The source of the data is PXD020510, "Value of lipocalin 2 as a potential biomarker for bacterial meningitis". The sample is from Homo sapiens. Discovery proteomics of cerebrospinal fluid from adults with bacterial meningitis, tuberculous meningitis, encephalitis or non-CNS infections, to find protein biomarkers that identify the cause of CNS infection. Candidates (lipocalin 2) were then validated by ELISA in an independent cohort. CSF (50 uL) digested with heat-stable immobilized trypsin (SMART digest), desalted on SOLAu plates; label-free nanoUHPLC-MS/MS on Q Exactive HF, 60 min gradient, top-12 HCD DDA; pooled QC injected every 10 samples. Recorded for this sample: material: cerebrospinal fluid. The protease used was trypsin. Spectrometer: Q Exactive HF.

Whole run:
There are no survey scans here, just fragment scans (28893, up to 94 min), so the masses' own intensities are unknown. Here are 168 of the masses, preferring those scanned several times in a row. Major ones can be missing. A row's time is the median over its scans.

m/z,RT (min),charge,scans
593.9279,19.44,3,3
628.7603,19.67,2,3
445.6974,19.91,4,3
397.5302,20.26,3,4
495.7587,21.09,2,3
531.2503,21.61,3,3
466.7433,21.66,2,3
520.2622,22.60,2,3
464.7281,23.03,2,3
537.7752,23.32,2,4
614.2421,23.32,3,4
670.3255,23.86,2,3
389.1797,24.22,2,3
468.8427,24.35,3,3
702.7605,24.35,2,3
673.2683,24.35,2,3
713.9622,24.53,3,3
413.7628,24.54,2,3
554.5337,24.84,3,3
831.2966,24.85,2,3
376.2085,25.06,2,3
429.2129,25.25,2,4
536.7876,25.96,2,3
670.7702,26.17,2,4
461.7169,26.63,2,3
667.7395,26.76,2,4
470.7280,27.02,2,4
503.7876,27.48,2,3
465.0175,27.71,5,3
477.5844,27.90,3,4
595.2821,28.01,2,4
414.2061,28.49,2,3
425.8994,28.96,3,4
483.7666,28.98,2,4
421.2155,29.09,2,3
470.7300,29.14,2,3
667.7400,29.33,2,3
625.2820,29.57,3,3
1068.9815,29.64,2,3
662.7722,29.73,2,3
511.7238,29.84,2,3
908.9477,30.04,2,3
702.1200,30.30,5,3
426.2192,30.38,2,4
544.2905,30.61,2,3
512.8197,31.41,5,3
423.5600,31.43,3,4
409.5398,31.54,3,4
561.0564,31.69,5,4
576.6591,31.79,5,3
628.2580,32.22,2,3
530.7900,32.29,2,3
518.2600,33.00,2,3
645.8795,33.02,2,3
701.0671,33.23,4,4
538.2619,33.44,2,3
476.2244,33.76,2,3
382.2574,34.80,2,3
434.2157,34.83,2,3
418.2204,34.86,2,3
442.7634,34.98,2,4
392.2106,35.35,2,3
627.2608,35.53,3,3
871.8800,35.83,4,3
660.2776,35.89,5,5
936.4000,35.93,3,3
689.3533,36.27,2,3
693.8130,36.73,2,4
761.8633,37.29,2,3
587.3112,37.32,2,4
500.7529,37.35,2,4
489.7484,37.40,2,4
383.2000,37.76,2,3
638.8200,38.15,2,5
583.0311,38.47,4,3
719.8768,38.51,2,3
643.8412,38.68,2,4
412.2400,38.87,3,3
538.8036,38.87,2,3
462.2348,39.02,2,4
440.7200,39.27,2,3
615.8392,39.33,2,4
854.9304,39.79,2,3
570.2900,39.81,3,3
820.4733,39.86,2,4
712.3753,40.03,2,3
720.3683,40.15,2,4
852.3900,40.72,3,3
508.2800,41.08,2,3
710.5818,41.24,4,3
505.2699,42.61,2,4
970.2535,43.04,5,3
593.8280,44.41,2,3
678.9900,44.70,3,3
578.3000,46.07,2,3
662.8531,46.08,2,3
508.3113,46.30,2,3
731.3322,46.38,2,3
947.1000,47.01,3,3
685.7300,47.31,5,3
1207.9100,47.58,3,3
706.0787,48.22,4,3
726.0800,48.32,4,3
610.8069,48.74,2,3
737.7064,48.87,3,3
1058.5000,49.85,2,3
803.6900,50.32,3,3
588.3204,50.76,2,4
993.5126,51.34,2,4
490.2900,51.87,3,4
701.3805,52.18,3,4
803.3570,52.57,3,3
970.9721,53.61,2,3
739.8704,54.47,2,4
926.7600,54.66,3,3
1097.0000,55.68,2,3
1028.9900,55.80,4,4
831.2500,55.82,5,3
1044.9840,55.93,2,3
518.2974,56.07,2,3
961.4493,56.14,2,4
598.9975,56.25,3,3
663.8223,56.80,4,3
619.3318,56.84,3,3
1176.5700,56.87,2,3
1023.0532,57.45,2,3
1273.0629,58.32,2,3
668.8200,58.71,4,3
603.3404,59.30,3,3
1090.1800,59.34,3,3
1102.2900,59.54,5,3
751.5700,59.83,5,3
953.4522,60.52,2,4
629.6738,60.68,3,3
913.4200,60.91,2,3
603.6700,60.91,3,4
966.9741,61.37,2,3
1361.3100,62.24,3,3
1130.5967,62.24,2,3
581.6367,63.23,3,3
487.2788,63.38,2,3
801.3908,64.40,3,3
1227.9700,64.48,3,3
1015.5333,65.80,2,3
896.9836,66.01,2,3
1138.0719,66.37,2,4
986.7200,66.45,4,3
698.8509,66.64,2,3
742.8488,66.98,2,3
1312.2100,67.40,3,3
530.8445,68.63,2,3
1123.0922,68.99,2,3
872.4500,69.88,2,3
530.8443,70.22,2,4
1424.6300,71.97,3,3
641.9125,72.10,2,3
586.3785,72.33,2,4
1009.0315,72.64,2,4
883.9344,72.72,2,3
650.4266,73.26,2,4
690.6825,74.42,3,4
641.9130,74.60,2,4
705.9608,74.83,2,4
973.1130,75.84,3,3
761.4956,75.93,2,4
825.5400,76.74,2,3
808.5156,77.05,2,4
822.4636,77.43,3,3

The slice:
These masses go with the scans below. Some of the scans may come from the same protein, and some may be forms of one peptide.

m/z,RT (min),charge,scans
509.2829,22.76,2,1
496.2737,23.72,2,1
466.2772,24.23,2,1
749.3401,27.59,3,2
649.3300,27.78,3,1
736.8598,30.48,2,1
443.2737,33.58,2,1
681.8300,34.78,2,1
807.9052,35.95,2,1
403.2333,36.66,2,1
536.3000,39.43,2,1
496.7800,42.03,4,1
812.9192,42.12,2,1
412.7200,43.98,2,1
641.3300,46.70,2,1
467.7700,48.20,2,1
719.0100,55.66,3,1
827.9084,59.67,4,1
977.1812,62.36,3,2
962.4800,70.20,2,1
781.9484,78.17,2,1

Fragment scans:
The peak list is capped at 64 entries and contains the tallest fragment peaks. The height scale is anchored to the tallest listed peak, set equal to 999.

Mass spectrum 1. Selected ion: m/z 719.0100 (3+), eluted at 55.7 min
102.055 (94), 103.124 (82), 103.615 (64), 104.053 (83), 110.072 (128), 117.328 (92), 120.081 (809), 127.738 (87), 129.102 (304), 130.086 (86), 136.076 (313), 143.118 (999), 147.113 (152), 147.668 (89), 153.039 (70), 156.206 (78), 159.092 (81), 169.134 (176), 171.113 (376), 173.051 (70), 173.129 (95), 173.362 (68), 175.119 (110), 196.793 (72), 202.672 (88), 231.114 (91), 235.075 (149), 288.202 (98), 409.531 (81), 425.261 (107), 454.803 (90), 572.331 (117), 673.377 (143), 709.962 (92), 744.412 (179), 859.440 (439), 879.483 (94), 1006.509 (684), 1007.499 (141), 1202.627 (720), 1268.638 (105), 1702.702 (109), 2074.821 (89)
Likeliest peptide: GIVGNSM(ox)YDPVFDATFHLR
Confidence: 99%
From: Autotaxin (ENPP2, Q13822)
Interpreted peaks: {"175.119": "y1+ +R", "288.202": "y2+ +L", "425.261": "y3+ +H", "572.331": "y4+ +F", "673.377": "y5+ +T", "744.412": "y6+ +A", "859.440": "y7+ +D", "1006.509": "y8+ +F", "1202.627": "y10+ +PV", "171.113": "b2+ +GI", "143.118": "a2+", "235.075": "internal SM(ox)", "104.053": "immonium M", "110.072": "immonium H", "120.081": "immonium F", "136.076": "immonium Y"}

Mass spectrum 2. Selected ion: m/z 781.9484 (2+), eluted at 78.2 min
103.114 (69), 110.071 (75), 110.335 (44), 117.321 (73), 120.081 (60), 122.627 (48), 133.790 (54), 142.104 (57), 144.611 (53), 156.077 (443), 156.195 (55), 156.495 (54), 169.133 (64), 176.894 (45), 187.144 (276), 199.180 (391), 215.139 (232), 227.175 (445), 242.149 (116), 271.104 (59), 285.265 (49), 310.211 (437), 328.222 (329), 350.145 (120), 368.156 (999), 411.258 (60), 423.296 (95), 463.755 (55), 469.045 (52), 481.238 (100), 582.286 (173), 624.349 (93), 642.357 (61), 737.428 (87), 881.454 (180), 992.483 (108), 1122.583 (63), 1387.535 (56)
Likeliest peptide: ILTILQWLTLPDH
Confidence: 99%
From: Autotaxin (ENPP2, Q13822)
Interpreted peaks: {"156.077": "y1+ +H", "271.104": "y2+ +D", "368.156": "y3+ +P", "481.238": "y4+ +L", "582.286": "y5+ +T", "881.454": "y7+ +WL", "1122.583": "y9+ +LQ", "227.175": "b2+ +IL", "328.222": "b3+ +T", "350.145": "y3-H2O+", "992.483": "y8-NH3+", "310.211": "b3-H2O+", "423.296": "b4-H2O+", "199.180": "a2+", "187.144": "internal LT-CO", "215.139": "internal LT", "242.149": "internal LQ", "110.071": "immonium H"}

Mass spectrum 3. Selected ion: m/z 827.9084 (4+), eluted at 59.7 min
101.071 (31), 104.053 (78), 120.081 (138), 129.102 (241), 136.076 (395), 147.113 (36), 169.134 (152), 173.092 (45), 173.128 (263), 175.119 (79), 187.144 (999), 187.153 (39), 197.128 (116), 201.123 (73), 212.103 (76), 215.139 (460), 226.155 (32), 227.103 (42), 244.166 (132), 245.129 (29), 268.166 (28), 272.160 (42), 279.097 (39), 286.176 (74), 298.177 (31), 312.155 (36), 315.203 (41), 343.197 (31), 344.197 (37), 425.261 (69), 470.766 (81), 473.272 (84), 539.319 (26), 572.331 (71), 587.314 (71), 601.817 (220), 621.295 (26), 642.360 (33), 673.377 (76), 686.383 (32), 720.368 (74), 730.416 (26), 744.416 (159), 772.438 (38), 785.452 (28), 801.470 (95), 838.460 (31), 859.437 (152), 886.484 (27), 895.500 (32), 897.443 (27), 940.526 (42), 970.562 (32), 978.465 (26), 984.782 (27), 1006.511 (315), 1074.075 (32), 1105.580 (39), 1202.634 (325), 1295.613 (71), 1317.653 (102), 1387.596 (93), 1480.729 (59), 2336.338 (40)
Relative to scan 1, this peptide measures about 1153.60 Da heavier. Recurring here: scan 1's y1+, y3+, y4+, y5+, y6+, y7+, y8+ and y10+.
Likeliest peptide: TLATGLYPESHGIVGNSMYDPVFDATFHLR
Confidence: 90%
From: Autotaxin (ENPP2, Q13822)
Interpreted peaks: {"175.119": "y1+ +R", "425.261": "y3+ +HL", "572.331": "y4+ +F", "673.377": "y5+ +T", "744.416": "y6+ +A", "859.437": "y7+ +D", "1006.511": "y8+ +F", "1105.580": "y9+ +V", "1202.634": "y10+ +P", "601.817": "y10++", "1317.653": "y11+ +D", "1480.729": "y12+ +Y", "215.139": "b2+ +TL", "286.176": "b3+ +A", "197.128": "b2-H2O+", "268.166": "b3-H2O+", "539.319": "b6-H2O+", "187.144": "a2+", "173.092": "internal AT", "227.103": "internal PE", "272.160": "internal TGL", "279.097": "internal YD", "312.155": "internal DPV", "343.197": "internal LATG", "344.197": "internal PVF", "621.295": "internal PESHGI", "104.053": "immonium M", "120.081": "immonium F", "136.076": "immonium Y"}

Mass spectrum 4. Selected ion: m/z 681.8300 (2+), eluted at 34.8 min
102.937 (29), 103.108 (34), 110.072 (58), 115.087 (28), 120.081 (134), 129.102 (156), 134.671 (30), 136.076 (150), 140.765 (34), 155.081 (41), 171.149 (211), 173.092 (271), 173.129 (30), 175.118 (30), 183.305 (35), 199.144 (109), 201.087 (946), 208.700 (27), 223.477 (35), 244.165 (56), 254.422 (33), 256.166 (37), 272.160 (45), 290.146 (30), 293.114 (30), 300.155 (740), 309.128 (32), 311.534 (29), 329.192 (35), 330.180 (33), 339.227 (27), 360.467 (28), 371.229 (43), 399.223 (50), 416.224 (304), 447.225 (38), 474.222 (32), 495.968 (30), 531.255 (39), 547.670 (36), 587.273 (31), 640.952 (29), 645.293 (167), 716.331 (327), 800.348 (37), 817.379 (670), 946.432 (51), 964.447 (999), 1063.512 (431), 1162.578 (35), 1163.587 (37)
Likeliest peptide: AEVVFTANDSGPR
Confidence: 99%
From: Transthyretin (TTR, P02766)
Interpreted peaks: {"175.118": "y1+ +R", "329.192": "y3+ +GP", "416.224": "y4+ +S", "531.255": "y5+ +D", "645.293": "y6+ +N", "716.331": "y7+ +A", "817.379": "y8+ +T", "964.447": "y9+ +F", "1063.512": "y10+ +V", "1162.578": "y11+ +V", "201.087": "b2+ +AE", "300.155": "b3+ +V", "399.223": "b4+ +V", "800.348": "y8-NH3+", "946.432": "y9-H2O+", "173.092": "a2+", "272.160": "a3+", "371.229": "a4+", "155.081": "internal GP", "171.149": "internal VV-CO", "199.144": "internal VV", "120.081": "immonium F", "1163.587": "y11+ M+1"}

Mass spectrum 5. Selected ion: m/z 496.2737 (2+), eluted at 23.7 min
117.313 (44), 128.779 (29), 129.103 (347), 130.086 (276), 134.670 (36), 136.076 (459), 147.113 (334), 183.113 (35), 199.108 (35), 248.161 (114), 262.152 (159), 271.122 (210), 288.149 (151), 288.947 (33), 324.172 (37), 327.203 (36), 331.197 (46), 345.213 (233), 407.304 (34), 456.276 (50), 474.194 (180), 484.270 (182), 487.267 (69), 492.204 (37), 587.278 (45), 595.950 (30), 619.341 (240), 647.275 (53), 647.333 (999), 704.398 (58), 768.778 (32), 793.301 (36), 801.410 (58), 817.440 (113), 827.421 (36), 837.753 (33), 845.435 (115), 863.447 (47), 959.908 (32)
Likeliest peptide: MRPVYPTK
Confidence: 99%
From: Autotaxin (ENPP2, Q13822) (or a close relative)
Interpreted peaks: {"147.113": "y1+ +K", "248.161": "y2+ +T", "345.213": "y3+ +P", "704.398": "y6+ +PVY", "288.149": "b2+ +MR", "484.270": "b4+ +PV", "647.333": "b5+ +Y", "324.172": "b5++", "845.435": "b7+ +PT", "129.103": "y1-H2O+", "130.086": "y1-NH3+", "327.203": "y3-H2O+", "271.122": "b2-NH3+", "827.421": "b7-H2O+", "456.276": "a4+", "619.341": "a5+", "817.440": "a7+", "487.267": "prec-H2O++", "199.108": "internal PT", "136.076": "immonium Y"}

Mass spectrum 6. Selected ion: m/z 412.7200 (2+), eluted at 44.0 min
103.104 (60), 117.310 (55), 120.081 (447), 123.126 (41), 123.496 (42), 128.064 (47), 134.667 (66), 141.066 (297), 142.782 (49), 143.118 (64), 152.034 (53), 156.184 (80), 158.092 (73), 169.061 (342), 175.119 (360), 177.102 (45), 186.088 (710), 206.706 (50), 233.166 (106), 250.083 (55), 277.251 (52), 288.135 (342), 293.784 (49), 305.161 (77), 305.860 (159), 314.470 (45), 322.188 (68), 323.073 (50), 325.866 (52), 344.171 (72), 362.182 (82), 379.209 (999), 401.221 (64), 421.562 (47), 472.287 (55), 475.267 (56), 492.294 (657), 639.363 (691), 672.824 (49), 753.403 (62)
Likeliest peptide: ANFLGFR
Confidence: 90%
From: Angiotensinogen (AGT, P01019)
Interpreted peaks: {"175.119": "y1+ +R", "322.188": "y2+ +F", "379.209": "y3+ +G", "492.294": "y4+ +L", "639.363": "y5+ +F", "753.403": "y6+ +N", "186.088": "b2+ +AN", "362.182": "y3-NH3+", "475.267": "y4-NH3+", "169.061": "b2-NH3+", "158.092": "a2+", "305.161": "a3+", "120.081": "immonium F"}

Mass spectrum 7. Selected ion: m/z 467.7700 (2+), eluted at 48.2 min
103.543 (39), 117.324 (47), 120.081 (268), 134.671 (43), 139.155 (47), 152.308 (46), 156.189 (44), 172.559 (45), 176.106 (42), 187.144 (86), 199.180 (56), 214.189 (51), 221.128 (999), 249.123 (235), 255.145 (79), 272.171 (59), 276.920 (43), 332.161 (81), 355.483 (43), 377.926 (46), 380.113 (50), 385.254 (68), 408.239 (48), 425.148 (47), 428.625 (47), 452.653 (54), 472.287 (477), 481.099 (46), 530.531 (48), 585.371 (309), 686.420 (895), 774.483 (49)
Likeliest peptide: TFTLSLPR
Confidence: 99%
From: Macrophage colony-stimulating factor 1 receptor (CSF1R, P07333)
Interpreted peaks: {"272.171": "y2+ +PR", "385.254": "y3+ +L", "472.287": "y4+ +S", "585.371": "y5+ +L", "686.420": "y6+ +T", "249.123": "b2+ +TF", "255.145": "y2-NH3+", "408.239": "y7-H2O++", "332.161": "b3-H2O+", "221.128": "a2+", "120.081": "immonium F"}

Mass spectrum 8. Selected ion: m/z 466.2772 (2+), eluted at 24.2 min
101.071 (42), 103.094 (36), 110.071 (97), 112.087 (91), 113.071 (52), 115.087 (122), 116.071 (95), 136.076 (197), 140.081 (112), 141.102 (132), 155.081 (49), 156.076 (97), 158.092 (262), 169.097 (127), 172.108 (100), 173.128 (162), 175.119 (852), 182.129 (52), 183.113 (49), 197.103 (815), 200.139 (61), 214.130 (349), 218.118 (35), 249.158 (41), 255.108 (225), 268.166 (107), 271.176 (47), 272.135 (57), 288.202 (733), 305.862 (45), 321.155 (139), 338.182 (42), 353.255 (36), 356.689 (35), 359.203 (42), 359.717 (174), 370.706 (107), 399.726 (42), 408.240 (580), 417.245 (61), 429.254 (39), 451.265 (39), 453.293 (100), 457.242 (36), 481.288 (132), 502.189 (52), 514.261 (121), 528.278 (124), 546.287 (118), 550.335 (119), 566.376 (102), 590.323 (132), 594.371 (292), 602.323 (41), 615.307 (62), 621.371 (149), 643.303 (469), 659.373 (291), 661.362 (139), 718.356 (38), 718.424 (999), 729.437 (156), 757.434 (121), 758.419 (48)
Likeliest peptide: GRPAVLYR
Confidence: 99%
From: Autotaxin (ENPP2, Q13822)
Interpreted peaks: {"175.119": "y1+ +R", "338.182": "y2+ +Y", "451.265": "y3+ +L", "550.335": "y4+ +V", "621.371": "y5+ +A", "718.424": "y6+ +P", "359.717": "y6++", "214.130": "b2+ +GR", "481.288": "b5+ +PAV", "594.371": "b6+ +L", "757.434": "b7+ +Y", "158.092": "y1-NH3+", "321.155": "y2-NH3+", "429.254": "y7-NH3++", "197.103": "b2-NH3+", "370.706": "b7-NH3++", "453.293": "a5+", "566.376": "a6+", "729.437": "a7+", "141.102": "internal PA-CO", "169.097": "internal PA", "268.166": "internal PAV", "112.087": "immonium R-NH3", "136.076": "immonium Y"}

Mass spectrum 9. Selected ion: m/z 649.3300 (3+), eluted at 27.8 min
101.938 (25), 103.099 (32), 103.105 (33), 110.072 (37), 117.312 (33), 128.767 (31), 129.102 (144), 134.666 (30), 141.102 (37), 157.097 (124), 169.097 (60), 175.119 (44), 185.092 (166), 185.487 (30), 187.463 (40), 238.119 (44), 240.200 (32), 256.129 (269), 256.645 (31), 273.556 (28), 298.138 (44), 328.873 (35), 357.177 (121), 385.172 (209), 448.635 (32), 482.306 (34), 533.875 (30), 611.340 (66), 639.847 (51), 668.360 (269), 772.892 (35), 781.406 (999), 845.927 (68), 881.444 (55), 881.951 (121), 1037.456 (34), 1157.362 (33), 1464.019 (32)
Likeliest peptide: SPAEPEGGPASEGAARPLPR
Confidence: 90%
From: Macrophage colony-stimulating factor 1 (CSF1, P09603)
Interpreted peaks: {"175.119": "y1+ +R", "482.306": "y4+ +PLP", "611.340": "y12++", "639.847": "y13++ +G", "668.360": "y14++ +G", "781.406": "y16++ +PE", "845.927": "y17++ +E", "881.444": "y18++ +A", "185.092": "b2+ +SP", "256.129": "b3+ +A", "385.172": "b4+ +E", "772.892": "y16-NH3++", "238.119": "b3-H2O+", "157.097": "a2+", "357.177": "a4+", "141.102": "internal PA-CO", "169.097": "internal PA", "298.138": "internal PAE"}

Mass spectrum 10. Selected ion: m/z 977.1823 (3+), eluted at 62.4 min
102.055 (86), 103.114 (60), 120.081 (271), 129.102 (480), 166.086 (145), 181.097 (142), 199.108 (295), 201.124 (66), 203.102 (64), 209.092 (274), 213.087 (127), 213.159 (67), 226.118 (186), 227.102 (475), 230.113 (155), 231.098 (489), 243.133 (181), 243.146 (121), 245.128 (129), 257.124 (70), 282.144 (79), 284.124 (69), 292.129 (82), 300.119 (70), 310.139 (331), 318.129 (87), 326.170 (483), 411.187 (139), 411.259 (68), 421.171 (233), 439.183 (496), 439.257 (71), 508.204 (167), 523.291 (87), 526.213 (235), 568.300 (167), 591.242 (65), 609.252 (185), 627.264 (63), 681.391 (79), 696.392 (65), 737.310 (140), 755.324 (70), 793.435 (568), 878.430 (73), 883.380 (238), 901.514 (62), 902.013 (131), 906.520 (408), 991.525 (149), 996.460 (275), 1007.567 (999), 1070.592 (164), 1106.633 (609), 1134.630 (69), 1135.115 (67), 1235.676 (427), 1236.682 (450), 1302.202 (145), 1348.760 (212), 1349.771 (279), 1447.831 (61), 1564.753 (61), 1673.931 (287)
Likeliest peptide: EPTESTQQLNKPEVLEVTLNRPFLF
Confidence: 99%
From: Angiotensinogen (AGT, P01019)
Interpreted peaks: {"166.086": "y1+ +F", "523.291": "y4+ +PFL", "793.435": "y6+ +NR", "906.520": "y7+ +L", "1007.567": "y8+ +T", "1106.633": "y9+ +V", "1235.676": "y10+ +E", "1348.760": "y11+ +L", "1447.831": "y12+ +V", "1673.931": "y14+ +PE", "901.514": "y15++ +K", "227.102": "b2+ +EP", "1070.592": "y18-NH3++", "1134.630": "y19-NH3++", "209.092": "b2-H2O+", "310.139": "b3-H2O+", "439.183": "b4-H2O+", "526.213": "b5-H2O+", "627.264": "b6-H2O+", "755.324": "b7-H2O+", "883.380": "b8-H2O+", "996.460": "b9-H2O+", "1564.753": "b14-NH3+", "102.055": "a1+", "199.108": "a2+", "201.124": "internal VT", "203.102": "internal TE-CO", "213.087": "internal TE-H2O", "213.159": "internal VL", "230.113": "internal TQ", "231.098": "internal TE", "243.133": "internal LE", "243.146": "internal NK", "245.128": "internal PF", "257.124": "internal QQ", "300.119": "internal TES-H2O", "318.129": "internal TES", "326.170": "internal PEV", "439.257": "internal PEVL", "568.300": "internal PEVLE", "120.081": "immonium F", "902.013": "y15++ M+1", "1236.682": "y10+ M+1", "1349.771": "y11+ M+1"}

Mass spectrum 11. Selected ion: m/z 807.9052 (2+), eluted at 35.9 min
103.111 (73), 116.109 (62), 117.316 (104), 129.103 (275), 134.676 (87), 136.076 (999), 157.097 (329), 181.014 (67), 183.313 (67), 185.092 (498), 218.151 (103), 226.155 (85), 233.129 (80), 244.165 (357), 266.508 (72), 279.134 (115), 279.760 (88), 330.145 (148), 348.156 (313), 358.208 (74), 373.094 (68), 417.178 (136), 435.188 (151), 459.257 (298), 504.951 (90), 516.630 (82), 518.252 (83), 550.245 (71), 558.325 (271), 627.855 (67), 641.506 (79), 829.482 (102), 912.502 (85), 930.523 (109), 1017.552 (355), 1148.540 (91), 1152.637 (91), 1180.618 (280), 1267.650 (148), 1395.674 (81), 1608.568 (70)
Likeliest peptide: SPYSYSTTAVVTNPK
Confidence: 99%
From: Transthyretin (TTR, P02766)
Interpreted peaks: {"244.165": "y2+ +PK", "358.208": "y3+ +N", "459.257": "y4+ +T", "558.325": "y5+ +V", "829.482": "y8+ +TAV", "930.523": "y9+ +T", "1017.552": "y10+ +S", "1180.618": "y11+ +Y", "1267.650": "y12+ +S", "185.092": "b2+ +SP", "348.156": "b3+ +Y", "435.188": "b4+ +S", "129.103": "y1-H2O+", "226.155": "y2-H2O+", "330.145": "b3-H2O+", "417.178": "b4-H2O+", "157.097": "a2+", "136.076": "immonium Y"}

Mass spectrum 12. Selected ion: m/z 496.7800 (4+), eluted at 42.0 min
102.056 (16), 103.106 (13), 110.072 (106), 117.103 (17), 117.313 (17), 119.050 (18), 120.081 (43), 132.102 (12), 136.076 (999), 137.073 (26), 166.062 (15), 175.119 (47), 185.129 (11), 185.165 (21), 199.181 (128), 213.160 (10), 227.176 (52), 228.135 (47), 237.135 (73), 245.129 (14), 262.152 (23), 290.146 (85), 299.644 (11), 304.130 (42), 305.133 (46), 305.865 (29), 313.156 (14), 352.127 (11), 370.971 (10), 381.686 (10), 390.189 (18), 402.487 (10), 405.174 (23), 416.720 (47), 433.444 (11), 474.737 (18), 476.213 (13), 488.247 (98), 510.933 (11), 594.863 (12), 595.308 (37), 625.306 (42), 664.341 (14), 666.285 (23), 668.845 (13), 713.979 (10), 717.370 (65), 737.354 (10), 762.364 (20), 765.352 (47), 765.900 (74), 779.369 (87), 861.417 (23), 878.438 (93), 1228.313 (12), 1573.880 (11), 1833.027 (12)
Likeliest peptide: LIVQPPFLQSVHHPESR
Confidence: 90%
From: Calsyntenin-2 (CLSTN2, Q9H4D0)
Interpreted peaks: {"175.119": "y1+ +R", "262.152": "y2+ +S", "488.247": "y4+ +PE", "625.306": "y5+ +H", "313.156": "y5++", "762.364": "y6+ +H", "381.686": "y6++", "474.737": "y8++ +SV", "595.308": "y10++ +LQ", "668.845": "y11++ +F", "717.370": "y12++ +P", "765.900": "y13++ +P", "510.933": "y13+++", "227.176": "b2+ +LI", "199.181": "a2+", "102.056": "immonium E", "110.072": "immonium H", "120.081": "immonium F"}

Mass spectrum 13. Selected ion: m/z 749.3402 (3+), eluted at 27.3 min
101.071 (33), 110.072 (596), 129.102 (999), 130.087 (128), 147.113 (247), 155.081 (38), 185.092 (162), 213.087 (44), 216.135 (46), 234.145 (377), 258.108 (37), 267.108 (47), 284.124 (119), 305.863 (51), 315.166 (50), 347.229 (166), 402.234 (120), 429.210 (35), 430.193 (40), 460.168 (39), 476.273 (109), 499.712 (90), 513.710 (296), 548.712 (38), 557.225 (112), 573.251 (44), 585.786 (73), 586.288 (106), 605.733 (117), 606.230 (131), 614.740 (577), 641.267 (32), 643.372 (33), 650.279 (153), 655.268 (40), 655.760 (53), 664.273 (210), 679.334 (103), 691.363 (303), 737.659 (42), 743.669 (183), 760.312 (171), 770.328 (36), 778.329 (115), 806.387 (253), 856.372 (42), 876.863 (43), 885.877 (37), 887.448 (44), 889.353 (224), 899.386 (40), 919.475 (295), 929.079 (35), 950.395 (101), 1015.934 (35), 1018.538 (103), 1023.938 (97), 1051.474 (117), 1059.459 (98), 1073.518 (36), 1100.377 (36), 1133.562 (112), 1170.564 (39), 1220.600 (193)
Likeliest peptide: KAN(deam)DESNEHSDVIDSQELSK
Confidence: 85%
Competing matches: KANDESN(deam)EHSDVIDSQELSK 15%
From: Osteopontin (SPP1, P10451)
Interpreted peaks, taking the likeliest candidate: {"147.113": "y1+ +K", "234.145": "y2+ +S", "347.229": "y3+ +L", "476.273": "y4+ +E", "691.363": "y6+ +SQ", "806.387": "y7+ +D", "919.475": "y8+ +I", "1018.538": "y9+ +V", "1133.562": "y10+ +D", "1220.600": "y11+ +S", "679.334": "y12++ +H", "1023.938": "y18++", "1059.459": "y19++ +A", "315.166": "b3+ +KAN(deam)", "430.193": "b4+ +D", "760.312": "b7+ +ESN", "889.353": "b8+ +E", "513.710": "b9++ +H", "557.225": "b10++ +S", "614.740": "b11++ +D", "664.273": "b12++ +V", "778.329": "b14++ +ID", "885.877": "b16++ +SQ", "950.395": "b17++ +E", "129.102": "y1-H2O+", "130.087": "y1-NH3+", "216.135": "y2-H2O+", "548.712": "b10-NH3++", "605.733": "b11-H2O++", "606.230": "b11-NH3++", "655.268": "b12-H2O++", "655.760": "b12-NH3++", "876.863": "b16-H2O++", "743.669": "prec-NH3+++", "258.108": "internal QE", "267.108": "internal EH", "460.168": "internal ESNE", "101.071": "immonium Q", "110.072": "immonium H"}

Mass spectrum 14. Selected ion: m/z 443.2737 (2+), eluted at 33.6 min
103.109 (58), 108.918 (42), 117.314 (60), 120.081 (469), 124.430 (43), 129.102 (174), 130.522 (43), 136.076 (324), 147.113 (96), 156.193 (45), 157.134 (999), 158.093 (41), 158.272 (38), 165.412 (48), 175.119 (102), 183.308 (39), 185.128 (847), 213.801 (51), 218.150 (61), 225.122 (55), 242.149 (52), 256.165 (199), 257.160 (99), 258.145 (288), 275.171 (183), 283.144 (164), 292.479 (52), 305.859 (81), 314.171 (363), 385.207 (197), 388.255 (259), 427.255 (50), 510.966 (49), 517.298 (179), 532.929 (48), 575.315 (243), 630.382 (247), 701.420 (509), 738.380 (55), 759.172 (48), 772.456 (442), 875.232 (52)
Likeliest peptide: LAAIEIQK
Confidence: 99%
From: Biotinidase (BTD, P43251)
Interpreted peaks: {"147.113": "y1+ +K", "275.171": "y2+ +Q", "388.255": "y3+ +I", "517.298": "y4+ +E", "630.382": "y5+ +I", "701.420": "y6+ +A", "772.456": "y7+ +A", "185.128": "b2+ +LA", "256.165": "b3+ +A", "129.102": "y1-H2O+", "257.160": "y2-H2O+", "258.145": "y2-NH3+", "157.134": "a2+", "242.149": "internal IQ", "314.171": "internal AIE", "385.207": "internal AAIE", "427.255": "internal AIEI"}

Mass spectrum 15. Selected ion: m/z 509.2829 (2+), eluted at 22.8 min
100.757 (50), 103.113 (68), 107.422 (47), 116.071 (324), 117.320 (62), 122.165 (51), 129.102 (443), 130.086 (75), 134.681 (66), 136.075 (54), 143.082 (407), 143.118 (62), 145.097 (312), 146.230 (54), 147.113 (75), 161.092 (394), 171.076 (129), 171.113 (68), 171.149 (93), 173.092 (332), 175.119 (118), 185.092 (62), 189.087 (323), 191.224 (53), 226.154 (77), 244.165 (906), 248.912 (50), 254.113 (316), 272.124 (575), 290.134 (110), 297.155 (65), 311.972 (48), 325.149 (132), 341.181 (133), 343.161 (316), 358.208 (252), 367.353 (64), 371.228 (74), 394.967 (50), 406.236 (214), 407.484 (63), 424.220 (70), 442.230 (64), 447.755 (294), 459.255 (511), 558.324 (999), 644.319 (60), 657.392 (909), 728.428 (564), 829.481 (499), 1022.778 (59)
Compared with scan 11, the neutral mass is about 597.24 Da lighter. The peaks in common include scan 11's y2+, y3+, y4+, y5+ and y8+.
Likeliest peptide: STTAVVTNPK
Confidence: 99%
From: Transthyretin (TTR, P02766)
Interpreted peaks: {"147.113": "y1+ +K", "244.165": "y2+ +P", "358.208": "y3+ +N", "459.255": "y4+ +T", "558.324": "y5+ +V", "657.392": "y6+ +V", "728.428": "y7+ +A", "829.481": "y8+ +T", "189.087": "b2+ +ST", "290.134": "b3+ +T", "129.102": "y1-H2O+", "130.086": "y1-NH3+", "226.154": "y2-H2O+", "341.181": "y3-NH3+", "406.236": "y8-H2O++", "171.076": "b2-H2O+", "272.124": "b3-H2O+", "343.161": "b4-H2O+", "442.230": "b5-H2O+", "161.092": "a2+", "143.118": "internal AV-CO", "145.097": "internal TA-CO", "171.113": "internal AV", "173.092": "internal TA", "371.228": "internal TAVV"}

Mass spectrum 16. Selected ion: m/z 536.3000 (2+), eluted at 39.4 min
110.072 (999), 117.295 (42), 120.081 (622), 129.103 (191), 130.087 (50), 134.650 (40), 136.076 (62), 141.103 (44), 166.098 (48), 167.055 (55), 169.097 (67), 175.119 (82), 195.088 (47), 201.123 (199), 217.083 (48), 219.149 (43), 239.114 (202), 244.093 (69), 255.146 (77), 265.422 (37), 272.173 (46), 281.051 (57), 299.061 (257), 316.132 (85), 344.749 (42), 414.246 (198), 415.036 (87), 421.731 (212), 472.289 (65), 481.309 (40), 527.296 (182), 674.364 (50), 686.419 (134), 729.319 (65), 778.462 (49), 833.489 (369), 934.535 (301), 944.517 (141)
Compared with scan 7, the neutral mass is about 137.06 Da heavier. Recurring here: that scan's y2+, y4+ and y6+.
Likeliest peptide: HTFTLSLPR
Confidence: 99%
From: Macrophage colony-stimulating factor 1 receptor (CSF1R, P07333)
Interpreted peaks: {"175.119": "y1+ +R", "272.173": "y2+ +P", "472.289": "y4+ +SL", "686.419": "y6+ +TL", "833.489": "y7+ +F", "934.535": "y8+ +T", "239.114": "b2+ +HT", "255.146": "y2-NH3+", "527.296": "prec-H2O++", "201.123": "internal LS", "110.072": "immonium H", "120.081": "immonium F"}

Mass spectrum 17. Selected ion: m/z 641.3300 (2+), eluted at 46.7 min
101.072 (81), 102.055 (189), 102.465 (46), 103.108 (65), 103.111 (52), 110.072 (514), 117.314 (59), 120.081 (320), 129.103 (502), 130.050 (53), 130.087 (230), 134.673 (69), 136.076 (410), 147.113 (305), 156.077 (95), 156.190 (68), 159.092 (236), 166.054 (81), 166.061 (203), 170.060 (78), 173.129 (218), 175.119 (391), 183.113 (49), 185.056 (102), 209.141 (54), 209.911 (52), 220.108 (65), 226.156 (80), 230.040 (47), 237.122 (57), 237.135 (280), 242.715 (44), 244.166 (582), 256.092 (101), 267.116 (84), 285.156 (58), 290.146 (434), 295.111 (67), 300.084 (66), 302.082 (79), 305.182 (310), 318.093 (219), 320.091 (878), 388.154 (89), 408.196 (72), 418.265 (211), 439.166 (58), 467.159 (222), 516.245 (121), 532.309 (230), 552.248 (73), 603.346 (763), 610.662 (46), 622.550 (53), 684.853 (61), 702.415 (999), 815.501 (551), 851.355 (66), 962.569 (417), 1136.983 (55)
Likeliest peptide: GDM(ox)FLVANLGTK
Confidence: 99%
From: Biotinidase (BTD, P43251)
Interpreted peaks: {"147.113": "y1+ +K", "305.182": "y3+ +GT", "418.265": "y4+ +L", "532.309": "y5+ +N", "603.346": "y6+ +A", "702.415": "y7+ +V", "815.501": "y8+ +L", "962.569": "y9+ +F", "320.091": "b3+ +GDM(ox)", "467.159": "b4+ +F", "129.103": "y1-H2O+", "130.087": "y1-NH3+", "256.092": "b3-CH4SO+", "302.082": "b3-H2O+", "516.245": "b5-CH4SO+", "439.166": "a4+", "267.116": "internal M(ox)F-CO", "285.156": "internal VAN", "295.111": "internal M(ox)F", "408.196": "internal M(ox)FL", "120.081": "immonium F"}

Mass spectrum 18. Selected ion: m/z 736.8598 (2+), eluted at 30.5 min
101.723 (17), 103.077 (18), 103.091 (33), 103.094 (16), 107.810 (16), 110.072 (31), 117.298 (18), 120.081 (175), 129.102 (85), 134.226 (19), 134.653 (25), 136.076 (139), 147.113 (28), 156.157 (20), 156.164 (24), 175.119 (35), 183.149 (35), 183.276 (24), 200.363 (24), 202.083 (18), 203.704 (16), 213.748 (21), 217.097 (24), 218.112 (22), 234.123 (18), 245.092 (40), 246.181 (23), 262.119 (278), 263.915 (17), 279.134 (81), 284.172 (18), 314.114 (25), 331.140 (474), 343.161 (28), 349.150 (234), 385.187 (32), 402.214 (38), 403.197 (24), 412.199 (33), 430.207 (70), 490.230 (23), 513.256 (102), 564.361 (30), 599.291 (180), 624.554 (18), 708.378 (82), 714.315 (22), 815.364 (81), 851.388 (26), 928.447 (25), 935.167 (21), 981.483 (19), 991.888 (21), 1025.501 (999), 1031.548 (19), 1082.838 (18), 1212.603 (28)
Likeliest peptide: FNSVPLTDTGHER
Confidence: 99%
From: Macrophage colony-stimulating factor 1 (CSF1, P09603)
Interpreted peaks: {"175.119": "y1+ +R", "599.291": "y5+", "714.315": "y6+ +D", "815.364": "y7+ +T", "928.447": "y8+ +L", "1025.501": "y9+ +P", "513.256": "y9++", "262.119": "b2+ +FN", "349.150": "b3+ +S", "245.092": "b2-NH3+", "331.140": "b3-H2O+", "430.207": "b4-H2O+", "234.123": "a2+", "202.083": "internal NS", "110.072": "immonium H", "120.081": "immonium F"}

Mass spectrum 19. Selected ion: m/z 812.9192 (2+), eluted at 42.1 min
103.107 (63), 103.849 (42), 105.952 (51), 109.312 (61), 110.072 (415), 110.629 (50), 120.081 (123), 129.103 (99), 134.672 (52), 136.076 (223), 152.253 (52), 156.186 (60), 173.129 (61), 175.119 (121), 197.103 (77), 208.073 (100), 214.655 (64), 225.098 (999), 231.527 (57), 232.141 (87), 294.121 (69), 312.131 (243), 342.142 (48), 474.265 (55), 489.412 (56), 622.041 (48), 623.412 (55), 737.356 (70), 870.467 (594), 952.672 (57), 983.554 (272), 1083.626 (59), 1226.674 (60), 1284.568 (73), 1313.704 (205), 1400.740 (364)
Likeliest peptide: SHSSGSVLPLGELEGR
Confidence: 99%
From: Macrophage colony-stimulating factor 1 (CSF1, P09603)
Interpreted peaks: {"175.119": "y1+ +R", "232.141": "y2+ +G", "474.265": "y4+ +LE", "870.467": "y8+", "983.554": "y9+ +L", "1226.674": "y12+ +GSV", "1313.704": "y13+ +S", "1400.740": "y14+ +S", "225.098": "b2+ +SH", "312.131": "b3+ +S", "294.121": "b3-H2O+", "737.356": "b8-H2O+", "197.103": "a2+", "110.072": "immonium H"}

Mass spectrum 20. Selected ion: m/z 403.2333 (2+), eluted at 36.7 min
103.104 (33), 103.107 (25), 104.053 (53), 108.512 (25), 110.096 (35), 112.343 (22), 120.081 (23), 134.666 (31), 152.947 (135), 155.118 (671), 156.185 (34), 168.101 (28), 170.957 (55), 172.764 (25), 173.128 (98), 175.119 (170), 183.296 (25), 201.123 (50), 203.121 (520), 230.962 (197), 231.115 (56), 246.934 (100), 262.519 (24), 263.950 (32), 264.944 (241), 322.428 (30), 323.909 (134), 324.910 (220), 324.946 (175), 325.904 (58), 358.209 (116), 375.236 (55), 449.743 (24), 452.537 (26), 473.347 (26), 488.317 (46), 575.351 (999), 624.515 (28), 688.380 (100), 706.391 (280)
Likeliest peptide: VMSISIR
Confidence: 99%
From: Macrophage colony-stimulating factor 1 receptor (CSF1R, P07333)
Interpreted peaks: {"175.119": "y1+ +R", "375.236": "y3+ +SI", "488.317": "y4+ +I", "575.351": "y5+ +S", "706.391": "y6+ +M", "231.115": "b2+ +VM", "358.209": "y3-NH3+", "688.380": "y6-H2O+", "203.121": "a2+", "173.128": "internal SI-CO", "201.123": "internal SI", "104.053": "immonium M"}

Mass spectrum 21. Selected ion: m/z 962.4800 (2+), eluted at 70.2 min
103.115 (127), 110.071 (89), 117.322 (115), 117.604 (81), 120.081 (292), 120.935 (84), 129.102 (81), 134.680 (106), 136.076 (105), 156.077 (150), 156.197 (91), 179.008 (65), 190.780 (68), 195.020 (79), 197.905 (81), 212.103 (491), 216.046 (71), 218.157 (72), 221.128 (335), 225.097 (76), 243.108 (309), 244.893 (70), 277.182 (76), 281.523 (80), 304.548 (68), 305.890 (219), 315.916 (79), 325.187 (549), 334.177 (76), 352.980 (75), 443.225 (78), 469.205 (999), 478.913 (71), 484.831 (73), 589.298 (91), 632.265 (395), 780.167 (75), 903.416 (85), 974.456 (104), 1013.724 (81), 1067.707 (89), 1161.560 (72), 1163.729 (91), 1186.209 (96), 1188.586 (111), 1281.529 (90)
Likeliest peptide: TFPNLYTLATGLYPESH
Confidence: 90%
From: Autotaxin (ENPP2, Q13822)
Interpreted peaks: {"156.077": "y1+ +H", "243.108": "y2+ +S", "469.205": "y4+ +PE", "632.265": "y5+ +Y", "903.416": "y8+ +TGL", "974.456": "y9+ +A", "1188.586": "y11+ +TL", "225.097": "y2-H2O+", "221.128": "a2+", "212.103": "internal PN", "325.187": "internal PNL", "334.177": "internal GLY", "589.298": "internal PNLYT", "110.071": "immonium H", "120.081": "immonium F", "136.076": "immonium Y"}

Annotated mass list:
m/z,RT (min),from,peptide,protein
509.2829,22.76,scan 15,STTAVVTNPK,TTR
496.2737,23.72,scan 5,MRPVYPTK,ENPP2 (or a close relative)
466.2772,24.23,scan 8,GRPAVLYR,ENPP2
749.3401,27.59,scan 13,KAN(deam)DESNEHSDVIDSQELSK (site uncertain),SPP1
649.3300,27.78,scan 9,SPAEPEGGPASEGAARPLPR,CSF1
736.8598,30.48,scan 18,FNSVPLTDTGHER,CSF1
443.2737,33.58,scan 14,LAAIEIQK,BTD
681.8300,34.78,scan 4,AEVVFTANDSGPR,TTR
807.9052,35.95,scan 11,SPYSYSTTAVVTNPK,TTR
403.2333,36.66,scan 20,VMSISIR,CSF1R
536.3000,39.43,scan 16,HTFTLSLPR,CSF1R
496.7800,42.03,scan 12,LIVQPPFLQSVHHPESR,CLSTN2
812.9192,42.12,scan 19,SHSSGSVLPLGELEGR,CSF1
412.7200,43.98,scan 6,ANFLGFR,AGT
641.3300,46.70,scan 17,GDM(ox)FLVANLGTK,BTD
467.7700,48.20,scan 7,TFTLSLPR,CSF1R
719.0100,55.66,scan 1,GIVGNSM(ox)YDPVFDATFHLR,ENPP2
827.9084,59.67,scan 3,TLATGLYPESHGIVGNSMYDPVFDATFHLR,ENPP2
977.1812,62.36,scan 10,EPTESTQQLNKPEVLEVTLNRPFLF,AGT
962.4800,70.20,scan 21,TFPNLYTLATGLYPESH,ENPP2
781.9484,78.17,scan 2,ILTILQWLTLPDH,ENPP2

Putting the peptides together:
- Scans 1, 2, 3, 5, 8 and 21: 6 peptides of Autotaxin (ENPP2, Q13822). These scans cover residues 202-245, 286-298 and 600-607 of its 863 residues. 1 of the peptides could also come from a close relative.
- Scans 4, 11 and 15: 3 peptides of Transthyretin (TTR, P02766). These scans cover residues 111-123 and 132-146 of its 147 residues.
- Scans 6 and 10: 2 peptides of Angiotensinogen (AGT, P01019). These scans cover residues 101-107 and 429-453 of its 476 residues.
- Scans 7, 16 and 20: 3 peptides of Macrophage colony-stimulating factor 1 receptor (CSF1R, P07333). These scans cover residues 186-192 and 362-370 of its 972 residues.
- Scans 9, 18 and 19: 3 peptides of Macrophage colony-stimulating factor 1 (CSF1, P09603). These scans cover residues 428-443 and 451-483 of its 554 residues.
- Scans 14 and 17: 2 peptides of Biotinidase (BTD, P43251). These scans cover residues 165-176 and 279-286 of its 543 residues.